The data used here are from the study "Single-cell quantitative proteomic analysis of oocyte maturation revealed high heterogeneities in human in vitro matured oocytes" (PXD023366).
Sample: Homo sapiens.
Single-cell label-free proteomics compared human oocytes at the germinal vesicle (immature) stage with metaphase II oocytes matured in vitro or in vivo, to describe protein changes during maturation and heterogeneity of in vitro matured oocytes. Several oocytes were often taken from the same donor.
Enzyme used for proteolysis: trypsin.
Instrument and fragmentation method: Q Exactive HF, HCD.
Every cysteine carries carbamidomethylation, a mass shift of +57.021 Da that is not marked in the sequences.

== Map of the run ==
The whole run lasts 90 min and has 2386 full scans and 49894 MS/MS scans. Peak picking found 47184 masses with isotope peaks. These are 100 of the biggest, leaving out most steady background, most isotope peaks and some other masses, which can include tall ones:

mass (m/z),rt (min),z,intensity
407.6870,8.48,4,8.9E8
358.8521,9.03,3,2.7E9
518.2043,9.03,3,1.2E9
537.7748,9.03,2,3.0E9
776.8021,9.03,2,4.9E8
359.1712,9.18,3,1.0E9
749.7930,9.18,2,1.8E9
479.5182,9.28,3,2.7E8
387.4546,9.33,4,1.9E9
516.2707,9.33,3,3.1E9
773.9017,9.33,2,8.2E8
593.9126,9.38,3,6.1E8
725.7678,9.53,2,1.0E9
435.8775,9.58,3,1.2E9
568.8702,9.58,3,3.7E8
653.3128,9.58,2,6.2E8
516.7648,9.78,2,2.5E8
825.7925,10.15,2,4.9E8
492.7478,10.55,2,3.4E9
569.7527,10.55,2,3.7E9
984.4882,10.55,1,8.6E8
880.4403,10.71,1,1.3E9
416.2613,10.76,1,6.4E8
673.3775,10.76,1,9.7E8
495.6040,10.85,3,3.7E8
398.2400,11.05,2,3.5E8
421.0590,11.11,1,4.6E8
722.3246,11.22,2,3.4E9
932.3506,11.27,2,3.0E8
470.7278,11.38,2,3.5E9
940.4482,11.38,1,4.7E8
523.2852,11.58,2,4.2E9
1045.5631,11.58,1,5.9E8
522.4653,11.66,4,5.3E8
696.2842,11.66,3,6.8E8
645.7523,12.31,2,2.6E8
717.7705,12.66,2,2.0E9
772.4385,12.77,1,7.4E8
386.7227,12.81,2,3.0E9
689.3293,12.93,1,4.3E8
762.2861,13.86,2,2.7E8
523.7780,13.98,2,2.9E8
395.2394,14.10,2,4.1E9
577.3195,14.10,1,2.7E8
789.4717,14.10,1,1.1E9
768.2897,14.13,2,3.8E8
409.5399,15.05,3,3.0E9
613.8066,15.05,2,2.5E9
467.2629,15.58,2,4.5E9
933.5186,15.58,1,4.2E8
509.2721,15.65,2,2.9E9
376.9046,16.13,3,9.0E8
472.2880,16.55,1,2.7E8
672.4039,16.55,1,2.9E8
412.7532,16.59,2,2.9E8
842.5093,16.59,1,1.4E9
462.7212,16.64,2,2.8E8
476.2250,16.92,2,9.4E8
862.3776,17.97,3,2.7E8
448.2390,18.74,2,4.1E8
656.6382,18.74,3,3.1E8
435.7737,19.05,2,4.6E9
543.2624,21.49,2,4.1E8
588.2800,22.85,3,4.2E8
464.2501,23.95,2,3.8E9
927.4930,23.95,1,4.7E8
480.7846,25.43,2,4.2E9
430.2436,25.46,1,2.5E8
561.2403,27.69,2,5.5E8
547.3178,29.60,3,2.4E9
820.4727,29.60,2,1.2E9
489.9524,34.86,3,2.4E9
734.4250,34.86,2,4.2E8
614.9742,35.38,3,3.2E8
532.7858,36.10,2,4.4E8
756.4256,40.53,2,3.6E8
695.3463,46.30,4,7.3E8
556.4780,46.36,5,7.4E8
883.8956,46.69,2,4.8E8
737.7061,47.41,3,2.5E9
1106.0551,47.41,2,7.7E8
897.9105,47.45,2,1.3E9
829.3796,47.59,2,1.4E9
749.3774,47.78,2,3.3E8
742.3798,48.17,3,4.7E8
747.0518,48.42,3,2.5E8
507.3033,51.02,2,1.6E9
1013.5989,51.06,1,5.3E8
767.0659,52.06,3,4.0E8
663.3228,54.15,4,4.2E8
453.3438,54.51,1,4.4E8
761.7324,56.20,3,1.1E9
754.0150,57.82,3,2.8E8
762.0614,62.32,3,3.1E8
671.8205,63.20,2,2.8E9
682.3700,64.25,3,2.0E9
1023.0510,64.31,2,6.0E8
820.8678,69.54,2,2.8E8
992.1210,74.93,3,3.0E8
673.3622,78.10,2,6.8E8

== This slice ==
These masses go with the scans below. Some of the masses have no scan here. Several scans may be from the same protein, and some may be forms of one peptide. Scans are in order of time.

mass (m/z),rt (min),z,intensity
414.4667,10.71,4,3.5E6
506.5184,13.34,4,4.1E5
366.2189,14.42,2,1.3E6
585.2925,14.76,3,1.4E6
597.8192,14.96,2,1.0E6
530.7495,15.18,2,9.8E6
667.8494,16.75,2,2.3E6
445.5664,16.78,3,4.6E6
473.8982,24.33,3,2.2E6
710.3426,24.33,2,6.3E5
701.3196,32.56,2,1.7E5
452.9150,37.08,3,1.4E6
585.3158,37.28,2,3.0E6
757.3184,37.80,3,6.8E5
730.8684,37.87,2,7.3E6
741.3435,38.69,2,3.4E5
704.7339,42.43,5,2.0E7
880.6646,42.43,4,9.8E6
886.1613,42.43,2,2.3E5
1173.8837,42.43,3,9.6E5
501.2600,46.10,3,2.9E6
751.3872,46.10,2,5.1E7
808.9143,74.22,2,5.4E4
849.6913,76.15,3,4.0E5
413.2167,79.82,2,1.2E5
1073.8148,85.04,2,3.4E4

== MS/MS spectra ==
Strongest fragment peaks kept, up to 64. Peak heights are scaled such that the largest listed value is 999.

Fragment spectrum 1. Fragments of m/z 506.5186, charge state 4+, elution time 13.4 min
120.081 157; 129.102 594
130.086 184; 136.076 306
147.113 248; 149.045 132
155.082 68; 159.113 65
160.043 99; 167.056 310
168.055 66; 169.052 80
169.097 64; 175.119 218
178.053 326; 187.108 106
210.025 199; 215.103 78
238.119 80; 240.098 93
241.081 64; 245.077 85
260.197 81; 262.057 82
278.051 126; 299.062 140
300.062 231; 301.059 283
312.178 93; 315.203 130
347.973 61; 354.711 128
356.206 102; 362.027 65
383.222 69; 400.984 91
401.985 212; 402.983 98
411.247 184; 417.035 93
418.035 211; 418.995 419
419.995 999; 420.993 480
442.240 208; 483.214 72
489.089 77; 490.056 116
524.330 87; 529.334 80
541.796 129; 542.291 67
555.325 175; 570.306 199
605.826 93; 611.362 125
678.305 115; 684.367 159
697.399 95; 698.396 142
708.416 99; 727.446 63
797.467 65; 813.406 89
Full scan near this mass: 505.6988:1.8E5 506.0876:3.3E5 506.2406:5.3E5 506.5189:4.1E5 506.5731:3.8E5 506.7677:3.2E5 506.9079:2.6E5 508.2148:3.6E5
Peak annotations:
mz,ion
147.113,y1
315.203,y3
727.446,y8
541.796,y11^2+
570.306,y12^2+
605.826,y13^2+
442.240,b4
555.325,b5
684.367,b6
813.406,b7
129.102,y1-H2O
130.086,y1-NH3
Assignment: IRGDLEEAGPEEGKGGLPAK [0.90]
From: Wee1-like protein kinase 2 (WEE2, P0C1S8)
Looks chimeric with: QEYDESGPSIVHR, charge 3, m/z 506.24; its peaks: y1 175.119, y2 312.178, y3 411.247, y4 524.330, y5 611.362, y6 708.416

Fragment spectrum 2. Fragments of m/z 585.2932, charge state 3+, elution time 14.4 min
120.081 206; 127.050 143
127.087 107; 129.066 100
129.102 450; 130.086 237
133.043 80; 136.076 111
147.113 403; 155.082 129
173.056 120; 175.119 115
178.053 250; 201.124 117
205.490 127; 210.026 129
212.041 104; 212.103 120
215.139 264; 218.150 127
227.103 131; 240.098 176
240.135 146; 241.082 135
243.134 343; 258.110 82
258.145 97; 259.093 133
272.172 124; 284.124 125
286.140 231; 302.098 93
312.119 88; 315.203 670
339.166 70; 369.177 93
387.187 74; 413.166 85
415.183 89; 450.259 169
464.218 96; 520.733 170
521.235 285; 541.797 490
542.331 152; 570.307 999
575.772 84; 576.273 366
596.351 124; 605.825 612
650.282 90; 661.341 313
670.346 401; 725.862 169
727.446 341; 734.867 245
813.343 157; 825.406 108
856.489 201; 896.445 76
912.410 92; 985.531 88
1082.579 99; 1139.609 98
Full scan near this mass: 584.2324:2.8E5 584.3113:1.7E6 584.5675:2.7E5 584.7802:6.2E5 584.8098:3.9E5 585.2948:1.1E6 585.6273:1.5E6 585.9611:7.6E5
Compared with scan 1, the neutral mass is about 269.19 Da lighter. The peaks in common include that scan's y1, y3, y8, y11^2+, y12^2+ and y13^2+. Shifted by that mass: scan 1's b4 to 173.056 (b2 here), b5 to 286.140 (b3 here), b6 to 415.183 (b4 here).
Peak annotations:
mz,ion
147.113,y1
218.150,y2
315.203,y3
542.331,y6
727.446,y8
856.489,y9
985.531,y10
1082.579,y11
541.797,y11^2+
1139.609,y12
570.307,y12^2+
605.825,y13^2+
670.346,y14^2+
734.867,y15^2+
173.056,b2
286.140,b3
415.183,b4
129.102,y1-H2O
130.086,y1-NH3
201.124,y2-NH3
661.341,y14-H2O^2+
725.862,y15-H2O^2+
258.145,a3
387.187,a4
127.087,internal-GP-CO
129.066,internal-AG
155.082,internal-GP
215.139,internal-LE-CO
227.103,internal-PE
240.098,internal-EAG-H2O
241.082,internal-EE-H2O
243.134,internal-LE
258.110,internal-EAG
259.093,internal-EE
284.124,internal-GPE
413.166,internal-GPEE
Assignment: GDLEEAGPEEGKGGLPAK [0.99]
From: Wee1-like protein kinase 2 (WEE2, P0C1S8)

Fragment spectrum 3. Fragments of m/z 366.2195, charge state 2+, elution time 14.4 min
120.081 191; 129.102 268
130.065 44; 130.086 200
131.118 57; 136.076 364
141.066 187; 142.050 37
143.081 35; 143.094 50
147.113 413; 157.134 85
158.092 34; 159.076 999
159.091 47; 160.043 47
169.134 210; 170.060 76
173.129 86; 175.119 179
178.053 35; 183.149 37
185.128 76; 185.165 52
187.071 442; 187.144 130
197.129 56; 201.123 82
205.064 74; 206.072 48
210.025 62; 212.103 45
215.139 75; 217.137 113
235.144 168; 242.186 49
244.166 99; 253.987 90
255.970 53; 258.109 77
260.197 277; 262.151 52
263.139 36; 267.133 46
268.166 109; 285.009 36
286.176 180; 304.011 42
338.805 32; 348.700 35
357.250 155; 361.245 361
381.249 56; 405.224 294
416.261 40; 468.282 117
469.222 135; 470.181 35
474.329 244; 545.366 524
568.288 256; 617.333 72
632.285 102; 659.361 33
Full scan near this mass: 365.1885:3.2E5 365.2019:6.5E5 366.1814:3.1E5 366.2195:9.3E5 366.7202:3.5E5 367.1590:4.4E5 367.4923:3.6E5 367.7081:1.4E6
Peak annotations:
mz,ion
147.113,y1
260.197,y2
361.245,y3
474.329,y4
545.366,y5
187.071,b2
258.109,b3
129.102,y1-H2O
130.086,y1-NH3
242.186,y2-H2O
159.076,a2
143.081,internal-AA
157.134,internal-AI-CO
185.128,internal-AI
187.144,internal-IT-CO
197.129,internal-IT-H2O
215.139,internal-IT
268.166,internal-AIT-H2O
286.176,internal-AIT
Assignment: DAAITLK [0.99]
From: Rho GTPase-activating protein 1 (ARHGAP1, Q07960)

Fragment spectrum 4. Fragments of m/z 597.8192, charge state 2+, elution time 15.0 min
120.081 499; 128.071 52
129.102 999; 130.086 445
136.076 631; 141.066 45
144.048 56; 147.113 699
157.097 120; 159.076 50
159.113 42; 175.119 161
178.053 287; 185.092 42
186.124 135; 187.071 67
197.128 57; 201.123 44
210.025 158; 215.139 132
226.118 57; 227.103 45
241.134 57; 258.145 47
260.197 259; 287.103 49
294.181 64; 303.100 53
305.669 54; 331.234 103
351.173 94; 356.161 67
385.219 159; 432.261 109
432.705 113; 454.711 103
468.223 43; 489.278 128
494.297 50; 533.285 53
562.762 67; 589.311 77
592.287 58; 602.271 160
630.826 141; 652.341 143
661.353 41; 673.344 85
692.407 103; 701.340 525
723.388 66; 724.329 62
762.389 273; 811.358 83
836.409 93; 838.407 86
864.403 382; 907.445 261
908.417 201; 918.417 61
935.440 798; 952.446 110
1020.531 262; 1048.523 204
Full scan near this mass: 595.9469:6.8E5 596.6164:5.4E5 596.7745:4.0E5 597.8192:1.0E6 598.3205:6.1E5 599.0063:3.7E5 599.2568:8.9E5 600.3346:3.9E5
Peak annotations:
mz,ion
147.113,y1
260.197,y2
331.234,y3
494.297,y4
385.219,b3
602.271,b5
701.340,b6
351.173,b6^2+
864.403,b7
432.705,b7^2+
935.440,b8
468.223,b8^2+
1048.523,b9
129.102,y1-H2O
130.086,y1-NH3
908.417,y8-NH3
454.711,y8-NH3^2+
918.417,b8-NH3
673.344,a6
836.409,a7
907.445,a8
1020.531,a9
589.311,prec-NH3^2+
136.076,imm. Y
Assignment: RLDGCVYAIK [0.99]
From: Wee1-like protein kinase 2 (WEE2, P0C1S8)

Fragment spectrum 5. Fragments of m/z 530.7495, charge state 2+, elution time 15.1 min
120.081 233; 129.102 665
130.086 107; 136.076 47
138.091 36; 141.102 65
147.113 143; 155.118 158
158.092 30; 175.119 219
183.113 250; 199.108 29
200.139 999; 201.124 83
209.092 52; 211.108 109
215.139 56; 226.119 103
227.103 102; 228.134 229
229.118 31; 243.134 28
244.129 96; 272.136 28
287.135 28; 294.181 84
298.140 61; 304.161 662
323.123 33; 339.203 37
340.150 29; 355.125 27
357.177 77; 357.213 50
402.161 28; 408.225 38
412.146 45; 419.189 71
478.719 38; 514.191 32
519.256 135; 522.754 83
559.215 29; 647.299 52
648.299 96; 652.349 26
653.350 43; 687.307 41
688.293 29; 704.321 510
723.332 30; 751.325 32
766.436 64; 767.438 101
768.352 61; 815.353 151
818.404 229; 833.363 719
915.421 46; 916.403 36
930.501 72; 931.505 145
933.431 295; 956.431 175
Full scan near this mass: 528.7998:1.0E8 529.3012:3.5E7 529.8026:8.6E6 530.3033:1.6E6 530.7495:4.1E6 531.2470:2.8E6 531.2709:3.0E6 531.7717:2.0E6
Peak annotations:
mz,ion
175.119,y1
304.161,y2
419.189,y3
647.299,y5
704.321,y6
833.363,y7
228.134,b2
357.177,b3
158.092,y1-NH3
287.135,y2-NH3
402.161,y3-NH3
815.353,y7-H2O
211.108,b2-NH3
340.150,b3-NH3
200.139,a2
201.124,internal-DL-CO
215.139,internal-LE-CO
229.118,internal-DL
243.134,internal-LE
Assignment: NLEGDLDER [0.99]
From: Cyclin-I2 (CCNI2, Q6ZMN8)

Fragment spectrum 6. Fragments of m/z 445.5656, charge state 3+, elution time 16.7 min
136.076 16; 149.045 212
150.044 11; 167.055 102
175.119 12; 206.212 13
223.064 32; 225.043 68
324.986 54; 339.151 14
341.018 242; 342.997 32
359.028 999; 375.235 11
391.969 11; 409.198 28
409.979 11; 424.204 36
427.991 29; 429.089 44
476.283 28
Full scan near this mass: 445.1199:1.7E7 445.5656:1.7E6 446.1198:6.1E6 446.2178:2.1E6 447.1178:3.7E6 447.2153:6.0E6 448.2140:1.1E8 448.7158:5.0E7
Peak annotations:
mz,ion
175.119,y1
375.235,y3
476.283,y4
136.076,imm. Y
Assignment: YLHCATITSLR [0.90]
From: Cyclin-I2 (CCNI2, Q6ZMN8)

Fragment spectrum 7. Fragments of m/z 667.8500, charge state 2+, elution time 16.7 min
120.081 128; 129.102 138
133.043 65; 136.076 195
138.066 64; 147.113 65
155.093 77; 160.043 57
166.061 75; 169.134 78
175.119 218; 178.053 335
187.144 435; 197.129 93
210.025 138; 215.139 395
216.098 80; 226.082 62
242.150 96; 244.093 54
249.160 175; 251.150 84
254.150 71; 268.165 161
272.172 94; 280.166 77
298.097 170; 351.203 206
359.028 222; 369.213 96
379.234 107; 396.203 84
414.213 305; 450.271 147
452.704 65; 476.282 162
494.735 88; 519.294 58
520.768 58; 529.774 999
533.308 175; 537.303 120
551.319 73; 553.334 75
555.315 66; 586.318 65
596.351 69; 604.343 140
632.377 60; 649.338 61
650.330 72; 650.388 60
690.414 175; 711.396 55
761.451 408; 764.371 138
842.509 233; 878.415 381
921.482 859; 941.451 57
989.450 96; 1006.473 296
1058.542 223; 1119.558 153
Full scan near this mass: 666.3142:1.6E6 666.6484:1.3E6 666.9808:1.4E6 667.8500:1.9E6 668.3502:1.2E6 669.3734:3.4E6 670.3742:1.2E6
Peak annotations:
mz,ion
175.119,y1
476.282,y4
690.414,y6
761.451,y7
921.482,y8
1058.542,y9
529.774,y9^2+
586.318,y10^2+
414.213,b3
520.768,y9-H2O^2+
396.203,b3-H2O
249.160,a2
133.043,imm. C(cam)
136.076,imm. Y
Assignment: YLHCATITSLR [0.99]
From: Cyclin-I2 (CCNI2, Q6ZMN8)
Looks chimeric with: TLIQNCGASTIR, charge 2, m/z 667.35; its peaks: b2 215.139, y6 604.343, y7 764.371, y8 878.415, y9 1006.473, y10 1119.558

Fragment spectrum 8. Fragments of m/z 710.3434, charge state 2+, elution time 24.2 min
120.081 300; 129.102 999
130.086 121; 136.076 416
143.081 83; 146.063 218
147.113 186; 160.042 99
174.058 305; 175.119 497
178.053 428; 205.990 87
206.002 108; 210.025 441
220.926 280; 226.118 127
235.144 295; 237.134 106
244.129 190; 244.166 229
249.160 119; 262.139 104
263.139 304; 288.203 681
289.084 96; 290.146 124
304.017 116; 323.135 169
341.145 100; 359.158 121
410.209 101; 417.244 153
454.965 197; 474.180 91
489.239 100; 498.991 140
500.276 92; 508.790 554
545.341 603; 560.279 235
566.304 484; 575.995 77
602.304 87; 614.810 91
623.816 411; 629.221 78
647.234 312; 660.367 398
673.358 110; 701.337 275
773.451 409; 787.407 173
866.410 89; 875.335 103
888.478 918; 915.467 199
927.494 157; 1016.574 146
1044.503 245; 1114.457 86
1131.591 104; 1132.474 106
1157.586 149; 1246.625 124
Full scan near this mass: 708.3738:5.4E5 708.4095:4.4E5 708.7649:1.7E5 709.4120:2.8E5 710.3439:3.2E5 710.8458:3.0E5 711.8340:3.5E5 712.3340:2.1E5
Peak annotations:
mz,ion
175.119,y1
288.203,y2
417.244,y3
545.341,y4
660.367,y5
773.451,y6
888.478,y7
1016.574,y8
508.790,y8^2+
1131.591,y9
566.304,y9^2+
1246.625,y10
623.816,y10^2+
174.058,b1
289.084,b2
647.234,b5
1132.474,b9
500.276,y8-NH3^2+
614.810,y10-H2O^2+
629.221,b5-H2O
146.063,a1
701.337,prec-H2O^2+
244.129,internal-DK
359.158,internal-DDK
474.180,internal-DDKD
Assignment: [+42.0106]-MDDKDIDKELR [0.99]
From: Wee1-like protein kinase 2 (WEE2, P0C1S8)

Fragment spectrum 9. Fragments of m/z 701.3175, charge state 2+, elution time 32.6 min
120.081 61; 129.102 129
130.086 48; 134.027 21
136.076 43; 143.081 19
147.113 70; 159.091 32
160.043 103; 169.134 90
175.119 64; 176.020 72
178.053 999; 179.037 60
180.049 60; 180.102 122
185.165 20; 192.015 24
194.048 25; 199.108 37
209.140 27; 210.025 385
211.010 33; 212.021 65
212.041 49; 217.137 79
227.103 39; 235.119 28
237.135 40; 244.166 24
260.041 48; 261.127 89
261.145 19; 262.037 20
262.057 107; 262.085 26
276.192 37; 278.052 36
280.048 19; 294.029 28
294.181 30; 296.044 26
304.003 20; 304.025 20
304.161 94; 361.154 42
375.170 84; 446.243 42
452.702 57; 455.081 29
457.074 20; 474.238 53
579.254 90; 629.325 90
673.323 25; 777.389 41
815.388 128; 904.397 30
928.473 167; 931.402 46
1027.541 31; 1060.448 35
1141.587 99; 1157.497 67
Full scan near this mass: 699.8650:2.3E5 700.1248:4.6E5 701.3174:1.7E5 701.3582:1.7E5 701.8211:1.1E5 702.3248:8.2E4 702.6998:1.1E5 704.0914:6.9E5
Peak annotations:
mz,ion
147.113,y1
294.181,y2
673.323,y5
931.402,y7
1060.448,y8
1157.497,y9
579.254,y9^2+
129.102,y1-H2O
130.086,y1-NH3
217.137,a2
120.081,imm. F
136.076,imm. Y
Assignment: IMPEEEYSEFK [0.90]
From: Ras GTPase-activating protein 1 (RASA1, P20936)
Looks chimeric with: IM[+15.9949]NVIGEPIDER, charge 2, m/z 701.36; its peaks: y1 175.119, b2 261.127, y2 304.161, b3 375.170, b4 474.238, y5 629.325, y7 815.388, y8 928.473, y9 1027.541, y10 1141.587

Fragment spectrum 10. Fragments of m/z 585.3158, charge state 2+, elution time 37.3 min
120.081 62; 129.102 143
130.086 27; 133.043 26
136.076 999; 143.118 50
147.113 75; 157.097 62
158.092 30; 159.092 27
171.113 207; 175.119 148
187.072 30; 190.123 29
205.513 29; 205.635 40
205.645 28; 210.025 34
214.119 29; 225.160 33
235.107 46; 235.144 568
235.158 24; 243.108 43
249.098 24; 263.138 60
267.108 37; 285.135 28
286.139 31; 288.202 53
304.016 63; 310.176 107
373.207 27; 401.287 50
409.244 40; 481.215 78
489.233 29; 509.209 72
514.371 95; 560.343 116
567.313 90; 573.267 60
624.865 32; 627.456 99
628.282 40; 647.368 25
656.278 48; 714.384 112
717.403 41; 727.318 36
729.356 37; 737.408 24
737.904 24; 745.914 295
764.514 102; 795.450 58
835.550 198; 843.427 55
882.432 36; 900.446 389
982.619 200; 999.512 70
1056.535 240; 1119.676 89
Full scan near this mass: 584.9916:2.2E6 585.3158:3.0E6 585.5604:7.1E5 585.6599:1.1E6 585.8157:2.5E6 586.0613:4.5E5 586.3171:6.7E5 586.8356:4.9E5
Peak annotations:
mz,ion
147.113,y1
310.176,y2
409.244,y3
567.313,y5
714.384,y6
843.427,y7
900.446,y8
999.512,y9
1056.535,y10
171.113,b2
129.102,y1-H2O
130.086,y1-NH3
882.432,y8-H2O
143.118,a2
157.097,internal-GV
187.072,internal-GE
214.119,internal-GVG
286.139,internal-VGE
120.081,imm. F
136.076,imm. Y
Assignment: IGVGEFGTVYK [0.99]
From: Wee1-like protein kinase 2 (WEE2, P0C1S8)
Looks chimeric with: YVGGQEHFAHLLILR, charge 3, m/z 584.99; its peaks: y1 175.119, b2 263.138, y2 288.202, y3 401.287, y4 514.371, y5 627.456, y6 764.514, y7 835.550, y8 982.619, y9 1119.676

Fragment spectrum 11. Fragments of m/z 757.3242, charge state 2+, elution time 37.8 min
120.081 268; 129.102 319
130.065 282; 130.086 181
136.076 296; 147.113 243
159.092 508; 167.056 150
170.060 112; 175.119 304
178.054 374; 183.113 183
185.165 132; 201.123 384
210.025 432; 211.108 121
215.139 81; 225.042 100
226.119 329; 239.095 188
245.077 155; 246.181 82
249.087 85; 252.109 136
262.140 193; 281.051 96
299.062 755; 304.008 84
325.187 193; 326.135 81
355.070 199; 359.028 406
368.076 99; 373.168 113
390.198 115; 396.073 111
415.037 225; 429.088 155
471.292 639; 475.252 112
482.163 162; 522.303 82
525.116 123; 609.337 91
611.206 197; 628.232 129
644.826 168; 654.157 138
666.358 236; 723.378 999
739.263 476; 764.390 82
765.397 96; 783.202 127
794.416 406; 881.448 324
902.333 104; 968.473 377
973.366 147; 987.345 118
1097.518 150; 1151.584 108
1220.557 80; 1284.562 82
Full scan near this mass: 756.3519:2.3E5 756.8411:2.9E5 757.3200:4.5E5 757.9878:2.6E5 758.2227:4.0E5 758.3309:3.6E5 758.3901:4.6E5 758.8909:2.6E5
Peak annotations:
mz,ion
147.113,y1
246.181,y2
471.292,y4
396.073,b3
525.116,b4
654.157,b5
783.202,b6
129.102,y1-H2O
130.086,y1-NH3
368.076,a3
120.081,imm. F
Assignment: VNEEEEFIPQVK with an iron(III) ion in place of three protons (+52.911 Da); the site is not settled [0.40]
From: Cyclin-I2 (CCNI2, Q6ZMN8), if the peptide is right

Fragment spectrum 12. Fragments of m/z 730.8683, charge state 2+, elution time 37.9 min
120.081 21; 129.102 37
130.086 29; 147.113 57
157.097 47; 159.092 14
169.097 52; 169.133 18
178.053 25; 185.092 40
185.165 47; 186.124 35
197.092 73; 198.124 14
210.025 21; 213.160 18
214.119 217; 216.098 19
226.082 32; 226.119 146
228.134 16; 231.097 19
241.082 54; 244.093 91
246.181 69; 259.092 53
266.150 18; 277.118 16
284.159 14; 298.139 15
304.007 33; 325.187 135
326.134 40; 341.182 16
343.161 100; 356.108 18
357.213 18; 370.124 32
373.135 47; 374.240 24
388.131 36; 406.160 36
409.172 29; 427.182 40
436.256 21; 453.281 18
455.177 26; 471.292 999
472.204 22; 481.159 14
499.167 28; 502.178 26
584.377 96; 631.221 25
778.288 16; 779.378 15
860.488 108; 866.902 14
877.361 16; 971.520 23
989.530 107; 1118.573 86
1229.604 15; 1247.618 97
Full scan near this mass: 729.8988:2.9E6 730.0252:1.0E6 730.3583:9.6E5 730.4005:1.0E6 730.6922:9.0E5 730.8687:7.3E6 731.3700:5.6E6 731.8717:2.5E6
Peak annotations:
mz,ion
147.113,y1
246.181,y2
374.240,y3
471.292,y4
584.377,y5
860.488,y7
989.530,y8
1118.573,y9
1247.618,y10
214.119,b2
343.161,b3
472.204,b4
877.361,b7
129.102,y1-H2O
130.086,y1-NH3
357.213,y3-NH3
453.281,y4-H2O
971.520,y8-H2O
1229.604,y10-H2O
197.092,b2-NH3
326.134,b3-NH3
455.177,b4-NH3
186.124,a2
198.124,internal-PQ-CO
216.098,internal-NE-CO
226.082,internal-NE-H2O
226.119,internal-PQ
228.134,internal-QV
231.097,internal-EE-CO
241.082,internal-EE-H2O
244.093,internal-NE
259.092,internal-EE
277.118,internal-EF
325.187,internal-PQV
373.135,internal-NEE
406.160,internal-EEF
502.178,internal-NEEE
120.081,imm. F
Assignment: VNEEEEFIPQVK [0.99]
From: Cyclin-I2 (CCNI2, Q6ZMN8)

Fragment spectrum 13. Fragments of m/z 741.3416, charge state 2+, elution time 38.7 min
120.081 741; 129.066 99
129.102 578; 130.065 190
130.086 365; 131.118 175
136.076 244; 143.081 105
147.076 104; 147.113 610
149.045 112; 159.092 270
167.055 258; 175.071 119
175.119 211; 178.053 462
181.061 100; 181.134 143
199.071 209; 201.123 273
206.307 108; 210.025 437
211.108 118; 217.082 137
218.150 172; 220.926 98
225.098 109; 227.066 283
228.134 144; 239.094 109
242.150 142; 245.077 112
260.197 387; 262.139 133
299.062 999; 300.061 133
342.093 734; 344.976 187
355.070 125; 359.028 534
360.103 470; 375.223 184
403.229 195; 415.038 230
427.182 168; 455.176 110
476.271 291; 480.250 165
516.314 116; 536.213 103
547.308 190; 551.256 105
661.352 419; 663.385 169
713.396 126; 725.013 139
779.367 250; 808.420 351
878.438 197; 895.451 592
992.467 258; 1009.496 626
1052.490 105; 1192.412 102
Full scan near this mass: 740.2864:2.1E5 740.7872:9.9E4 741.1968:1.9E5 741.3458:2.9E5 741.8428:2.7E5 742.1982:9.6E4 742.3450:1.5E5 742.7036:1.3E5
Peak annotations:
mz,ion
147.113,y1
260.197,y2
375.223,y3
476.271,y4
547.308,y5
661.352,y6
808.420,y7
895.451,y8
1009.496,y9
245.077,b2
360.103,b3
129.102,y1-H2O
130.086,y1-NH3
992.467,y9-NH3
227.066,b2-H2O
342.093,b3-H2O
455.176,b4-H2O
217.082,a2
228.134,internal-LN
120.081,imm. F
Assignment: EDDLNSFNATDLK [0.99]
From: Leukotriene A-4 hydrolase (LTA4H, P09960)

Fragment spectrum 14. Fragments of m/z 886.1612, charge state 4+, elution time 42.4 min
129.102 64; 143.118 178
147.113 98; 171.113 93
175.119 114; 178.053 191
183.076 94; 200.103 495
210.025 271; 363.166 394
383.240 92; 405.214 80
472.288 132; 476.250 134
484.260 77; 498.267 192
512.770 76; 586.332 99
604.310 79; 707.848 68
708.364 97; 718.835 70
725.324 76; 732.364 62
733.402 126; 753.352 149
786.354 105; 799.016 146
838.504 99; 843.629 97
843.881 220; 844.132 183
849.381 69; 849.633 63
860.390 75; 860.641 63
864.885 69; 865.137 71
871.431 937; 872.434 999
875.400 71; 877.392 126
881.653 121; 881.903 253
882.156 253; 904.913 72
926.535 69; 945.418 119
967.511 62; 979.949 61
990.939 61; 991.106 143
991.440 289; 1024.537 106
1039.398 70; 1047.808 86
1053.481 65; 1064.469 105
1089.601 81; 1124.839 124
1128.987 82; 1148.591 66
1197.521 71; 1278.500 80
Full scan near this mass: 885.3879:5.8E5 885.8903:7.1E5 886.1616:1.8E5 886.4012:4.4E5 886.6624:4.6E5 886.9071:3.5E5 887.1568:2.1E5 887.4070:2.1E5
Peak annotations:
mz,ion
175.119,y1
472.288,y4
586.332,y5
733.402,y6
967.511,y8
484.260,y8^2+
1024.537,y9
512.770,y9^2+
979.949,y19^2+
1053.481,y20^2+
1128.987,y21^2+
1197.521,y22^2+
877.392,y24^3+
945.418,y26^3+
991.106,y27^3+
1047.808,y29^3+
843.629,y31^4+
171.113,b2
708.364,b7
1148.591,b11
718.835,b13^2+
143.118,a2
881.653,prec-H2O^4+
881.903,prec-NH3^4+
843.881,y31^4+ isotope
844.132,y31^4+ 2nd isotope
882.156,prec-NH3^4+ isotope
991.440,y27^3+ isotope
Assignment: GLTEGLHGFHVHEFGDNTAGCTSAGPHFNPLSR and a sodium ion in place of a proton (+21.982 Da), position not fixed by the fragments [0.40]
From: Superoxide dismutase [Cu-Zn] (SOD1, P00441), if the peptide is right

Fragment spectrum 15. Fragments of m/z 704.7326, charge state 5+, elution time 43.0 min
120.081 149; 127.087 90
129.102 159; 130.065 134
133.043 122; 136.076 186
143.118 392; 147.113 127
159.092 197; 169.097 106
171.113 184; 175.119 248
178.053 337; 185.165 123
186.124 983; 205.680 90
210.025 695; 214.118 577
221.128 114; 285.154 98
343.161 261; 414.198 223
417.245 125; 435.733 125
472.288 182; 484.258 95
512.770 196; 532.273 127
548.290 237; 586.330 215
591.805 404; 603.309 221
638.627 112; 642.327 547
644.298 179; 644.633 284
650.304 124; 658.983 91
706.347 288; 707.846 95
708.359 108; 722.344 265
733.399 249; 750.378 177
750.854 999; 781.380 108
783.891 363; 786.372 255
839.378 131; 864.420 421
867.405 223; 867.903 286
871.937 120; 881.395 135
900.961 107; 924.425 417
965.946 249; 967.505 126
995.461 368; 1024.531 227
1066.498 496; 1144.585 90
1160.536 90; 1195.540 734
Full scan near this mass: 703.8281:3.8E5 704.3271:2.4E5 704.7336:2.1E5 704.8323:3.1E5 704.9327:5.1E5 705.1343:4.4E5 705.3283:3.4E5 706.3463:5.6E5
Peak annotations:
mz,ion
175.119,y1
472.288,y4
586.330,y5
733.399,y6
435.733,y7^2+
967.505,y8
484.258,y8^2+
1024.531,y9
512.770,y9^2+
548.290,y10^2+
591.805,y11^2+
642.327,y12^2+
722.344,y13^2+
750.854,y14^2+
786.372,y15^2+
171.113,b2
707.846,b13^2+
781.380,b14^2+
867.405,b16^2+
924.425,b17^2+
650.304,b18^3+
285.154,y5-NH3^2+
965.946,b18-H2O^2+
143.118,a2
120.081,imm. F
133.043,imm. C(cam)
867.903,b16^2+ isotope
Assignment: GLTEGLHGFHVHEFGDNTAGCTSAGPHFNPLSR [0.99]
From: Superoxide dismutase [Cu-Zn] (SOD1, P00441)
Looks chimeric with: NVEAMNFADIER, charge 2, m/z 704.83; its peaks: b2 214.118, b3 343.161, b4 414.198, y3 417.245, y4 532.273, y5 603.309, y6 750.378, y7 864.420, y8 995.461, y9 1066.498, y10 1195.540

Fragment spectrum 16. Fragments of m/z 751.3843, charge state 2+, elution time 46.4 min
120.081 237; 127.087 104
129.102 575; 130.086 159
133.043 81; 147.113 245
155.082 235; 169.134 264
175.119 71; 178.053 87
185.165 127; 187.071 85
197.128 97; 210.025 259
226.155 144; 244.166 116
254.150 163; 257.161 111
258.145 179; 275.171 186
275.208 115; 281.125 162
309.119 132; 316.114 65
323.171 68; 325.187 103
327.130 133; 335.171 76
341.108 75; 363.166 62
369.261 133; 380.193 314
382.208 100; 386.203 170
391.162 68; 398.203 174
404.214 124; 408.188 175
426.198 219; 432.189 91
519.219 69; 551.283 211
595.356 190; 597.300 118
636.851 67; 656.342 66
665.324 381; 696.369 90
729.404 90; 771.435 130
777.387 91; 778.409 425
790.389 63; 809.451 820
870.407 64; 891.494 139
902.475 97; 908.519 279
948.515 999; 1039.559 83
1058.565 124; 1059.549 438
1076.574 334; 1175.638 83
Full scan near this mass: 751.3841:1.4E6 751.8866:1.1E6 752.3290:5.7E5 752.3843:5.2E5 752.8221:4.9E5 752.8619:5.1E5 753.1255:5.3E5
Peak annotations:
mz,ion
147.113,y1
275.171,y2
404.214,y3
551.283,y4
665.324,y5
778.409,y6
891.494,y7
948.515,y8
1076.574,y9
1175.638,y10
636.851,y11^2+
327.130,b4
426.198,b5
129.102,y1-H2O
130.086,y1-NH3
257.161,y2-H2O
258.145,y2-NH3
386.203,y3-H2O
1058.565,y9-H2O
1059.549,y9-NH3
309.119,b4-H2O
408.188,b5-H2O
398.203,a5
127.087,internal-GP-CO
155.082,internal-GP
169.134,internal-PV-CO
197.128,internal-PV
254.150,internal-GPV
325.187,internal-PVQ
382.208,internal-GPVQ
391.162,internal-NFE
519.219,internal-NFEQ
120.081,imm. F
Assignment: GDGPVQGIINFEQK [0.99]
From: Superoxide dismutase [Cu-Zn] (SOD1, P00441)

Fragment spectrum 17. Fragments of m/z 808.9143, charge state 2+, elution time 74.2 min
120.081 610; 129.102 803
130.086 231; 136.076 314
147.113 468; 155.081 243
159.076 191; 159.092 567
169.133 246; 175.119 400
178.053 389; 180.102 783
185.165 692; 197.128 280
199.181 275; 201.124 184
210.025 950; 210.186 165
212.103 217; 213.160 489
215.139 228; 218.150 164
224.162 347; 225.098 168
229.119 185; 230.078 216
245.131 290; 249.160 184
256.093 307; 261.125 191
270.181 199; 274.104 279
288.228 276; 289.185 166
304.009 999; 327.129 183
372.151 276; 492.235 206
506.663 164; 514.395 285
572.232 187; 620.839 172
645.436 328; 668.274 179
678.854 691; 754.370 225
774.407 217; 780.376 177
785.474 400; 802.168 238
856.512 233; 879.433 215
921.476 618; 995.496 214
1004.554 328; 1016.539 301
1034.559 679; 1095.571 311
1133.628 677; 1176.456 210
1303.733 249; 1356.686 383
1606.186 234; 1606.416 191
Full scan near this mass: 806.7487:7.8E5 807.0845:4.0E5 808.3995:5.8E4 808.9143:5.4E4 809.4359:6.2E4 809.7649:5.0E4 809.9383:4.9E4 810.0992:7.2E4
Peak annotations:
mz,ion
147.113,y1
785.474,y7
856.512,y8
1016.539,y9
1356.686,y12
678.854,y12^2+
261.125,b2
129.102,y1-H2O
130.086,y1-NH3
197.128,b2-CH4SO
159.092,imm. W
Assignment: LM[+15.9949]PGWCAPISDLLK [0.90]
From: Cyclin-I2 (CCNI2, Q6ZMN8)

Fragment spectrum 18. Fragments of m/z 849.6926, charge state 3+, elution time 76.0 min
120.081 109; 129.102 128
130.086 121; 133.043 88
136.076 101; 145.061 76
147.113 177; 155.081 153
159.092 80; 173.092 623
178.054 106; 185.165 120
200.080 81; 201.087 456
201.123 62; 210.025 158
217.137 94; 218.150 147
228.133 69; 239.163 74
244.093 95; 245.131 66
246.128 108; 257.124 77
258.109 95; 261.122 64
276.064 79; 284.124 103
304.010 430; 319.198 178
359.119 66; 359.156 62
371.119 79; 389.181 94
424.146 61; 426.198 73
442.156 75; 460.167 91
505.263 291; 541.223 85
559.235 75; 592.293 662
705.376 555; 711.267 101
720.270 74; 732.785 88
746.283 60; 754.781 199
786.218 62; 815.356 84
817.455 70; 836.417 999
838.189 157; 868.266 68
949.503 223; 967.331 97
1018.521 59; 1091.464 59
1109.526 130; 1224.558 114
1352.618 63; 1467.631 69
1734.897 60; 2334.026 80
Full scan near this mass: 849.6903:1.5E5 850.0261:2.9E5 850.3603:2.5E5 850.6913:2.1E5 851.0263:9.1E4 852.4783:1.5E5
Peak annotations: none made
Assignment: unassigned

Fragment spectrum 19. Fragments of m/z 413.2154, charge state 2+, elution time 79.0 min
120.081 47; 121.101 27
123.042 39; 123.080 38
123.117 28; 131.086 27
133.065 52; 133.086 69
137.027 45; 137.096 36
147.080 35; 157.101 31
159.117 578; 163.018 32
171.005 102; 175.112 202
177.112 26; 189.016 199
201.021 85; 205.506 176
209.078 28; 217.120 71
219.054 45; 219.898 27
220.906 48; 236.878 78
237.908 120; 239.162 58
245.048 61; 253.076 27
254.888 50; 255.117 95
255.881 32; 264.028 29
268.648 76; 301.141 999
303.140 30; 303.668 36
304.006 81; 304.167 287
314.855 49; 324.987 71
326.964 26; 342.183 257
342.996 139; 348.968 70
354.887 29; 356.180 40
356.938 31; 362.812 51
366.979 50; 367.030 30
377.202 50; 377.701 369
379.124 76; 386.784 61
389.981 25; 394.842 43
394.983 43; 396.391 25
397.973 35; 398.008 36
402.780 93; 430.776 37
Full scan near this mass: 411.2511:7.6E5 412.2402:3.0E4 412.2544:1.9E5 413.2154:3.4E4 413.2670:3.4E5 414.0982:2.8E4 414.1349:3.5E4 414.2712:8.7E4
Peak annotations: none made
Assignment: no reliable match

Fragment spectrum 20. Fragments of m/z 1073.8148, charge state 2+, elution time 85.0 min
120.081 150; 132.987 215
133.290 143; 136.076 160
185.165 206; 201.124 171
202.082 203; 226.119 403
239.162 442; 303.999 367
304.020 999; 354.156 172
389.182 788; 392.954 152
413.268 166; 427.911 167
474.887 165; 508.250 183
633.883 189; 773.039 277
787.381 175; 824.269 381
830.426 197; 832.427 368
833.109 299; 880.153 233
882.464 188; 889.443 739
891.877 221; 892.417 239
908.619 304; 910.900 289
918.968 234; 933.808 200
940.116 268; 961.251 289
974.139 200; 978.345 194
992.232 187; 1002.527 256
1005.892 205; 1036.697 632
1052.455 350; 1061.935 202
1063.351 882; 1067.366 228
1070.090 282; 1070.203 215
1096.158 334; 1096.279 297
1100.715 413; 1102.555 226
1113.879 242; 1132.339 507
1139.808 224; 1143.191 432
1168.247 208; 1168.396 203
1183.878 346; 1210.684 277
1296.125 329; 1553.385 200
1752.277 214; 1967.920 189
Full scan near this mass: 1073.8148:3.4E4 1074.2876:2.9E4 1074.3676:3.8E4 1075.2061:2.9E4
Peak annotations: none made
Assignment: unknown

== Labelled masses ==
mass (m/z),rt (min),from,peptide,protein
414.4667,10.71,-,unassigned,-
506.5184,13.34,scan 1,IRGDLEEAGPEEGKGGLPAK,WEE2
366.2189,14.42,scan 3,DAAITLK,ARHGAP1
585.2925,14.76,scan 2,GDLEEAGPEEGKGGLPAK,WEE2
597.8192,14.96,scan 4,RLDGCVYAIK,WEE2
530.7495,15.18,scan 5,NLEGDLDER,CCNI2
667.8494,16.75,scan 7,YLHCATITSLR,CCNI2
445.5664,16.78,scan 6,YLHCATITSLR,CCNI2
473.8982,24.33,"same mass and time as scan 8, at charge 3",[+42.0106]-MDDKDIDKELR,WEE2
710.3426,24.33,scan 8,[+42.0106]-MDDKDIDKELR,WEE2
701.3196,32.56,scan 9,IMPEEEYSEFK,RASA1
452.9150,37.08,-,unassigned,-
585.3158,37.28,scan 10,IGVGEFGTVYK,WEE2
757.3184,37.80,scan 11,VNEEEEFIPQVK + an iron(III) ion in place of three protons (+52.911 Da) (site open) (only a guess),"CCNI2, if the peptide is right"
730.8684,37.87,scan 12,VNEEEEFIPQVK,CCNI2
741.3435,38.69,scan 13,EDDLNSFNATDLK,LTA4H
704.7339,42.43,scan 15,GLTEGLHGFHVHEFGDNTAGCTSAGPHFNPLSR,SOD1
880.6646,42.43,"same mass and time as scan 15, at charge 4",GLTEGLHGFHVHEFGDNTAGCTSAGPHFNPLSR,SOD1
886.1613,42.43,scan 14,GLTEGLHGFHVHEFGDNTAGCTSAGPHFNPLSR with a sodium ion in place of a proton (+21.982 Da) (unlocalised) (only a guess),"SOD1, if the peptide is right"
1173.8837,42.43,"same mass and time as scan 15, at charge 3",GLTEGLHGFHVHEFGDNTAGCTSAGPHFNPLSR,SOD1
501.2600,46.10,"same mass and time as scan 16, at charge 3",GDGPVQGIINFEQK,SOD1
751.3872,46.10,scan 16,GDGPVQGIINFEQK,SOD1
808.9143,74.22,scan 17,LM[+15.9949]PGWCAPISDLLK,CCNI2
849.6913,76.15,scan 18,unassigned,-
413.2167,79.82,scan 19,unassigned,-
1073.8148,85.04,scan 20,unassigned,-

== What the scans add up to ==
- Scans 1, 2, 4, 8 and 10: 5 peptides of Wee1-like protein kinase 2 (WEE2, P0C1S8). These scans cover residues 1-11, 176-195, 218-228 and 232-241 of its 567 residues.
- Scans 5, 6, 7, 12 and 17: 4 peptides of Cyclin-I2 (CCNI2, Q6ZMN8). These scans cover residues 112-120, 191-201, 206-217 and 319-332 of its 369 residues. Scan 11 may belong here too.
- Scans 15 and 16: 2 peptides of Superoxide dismutase [Cu-Zn] (SOD1, P00441). These scans cover residues 11-24 and 38-70 of its 154 residues. Scan 14 may belong here too.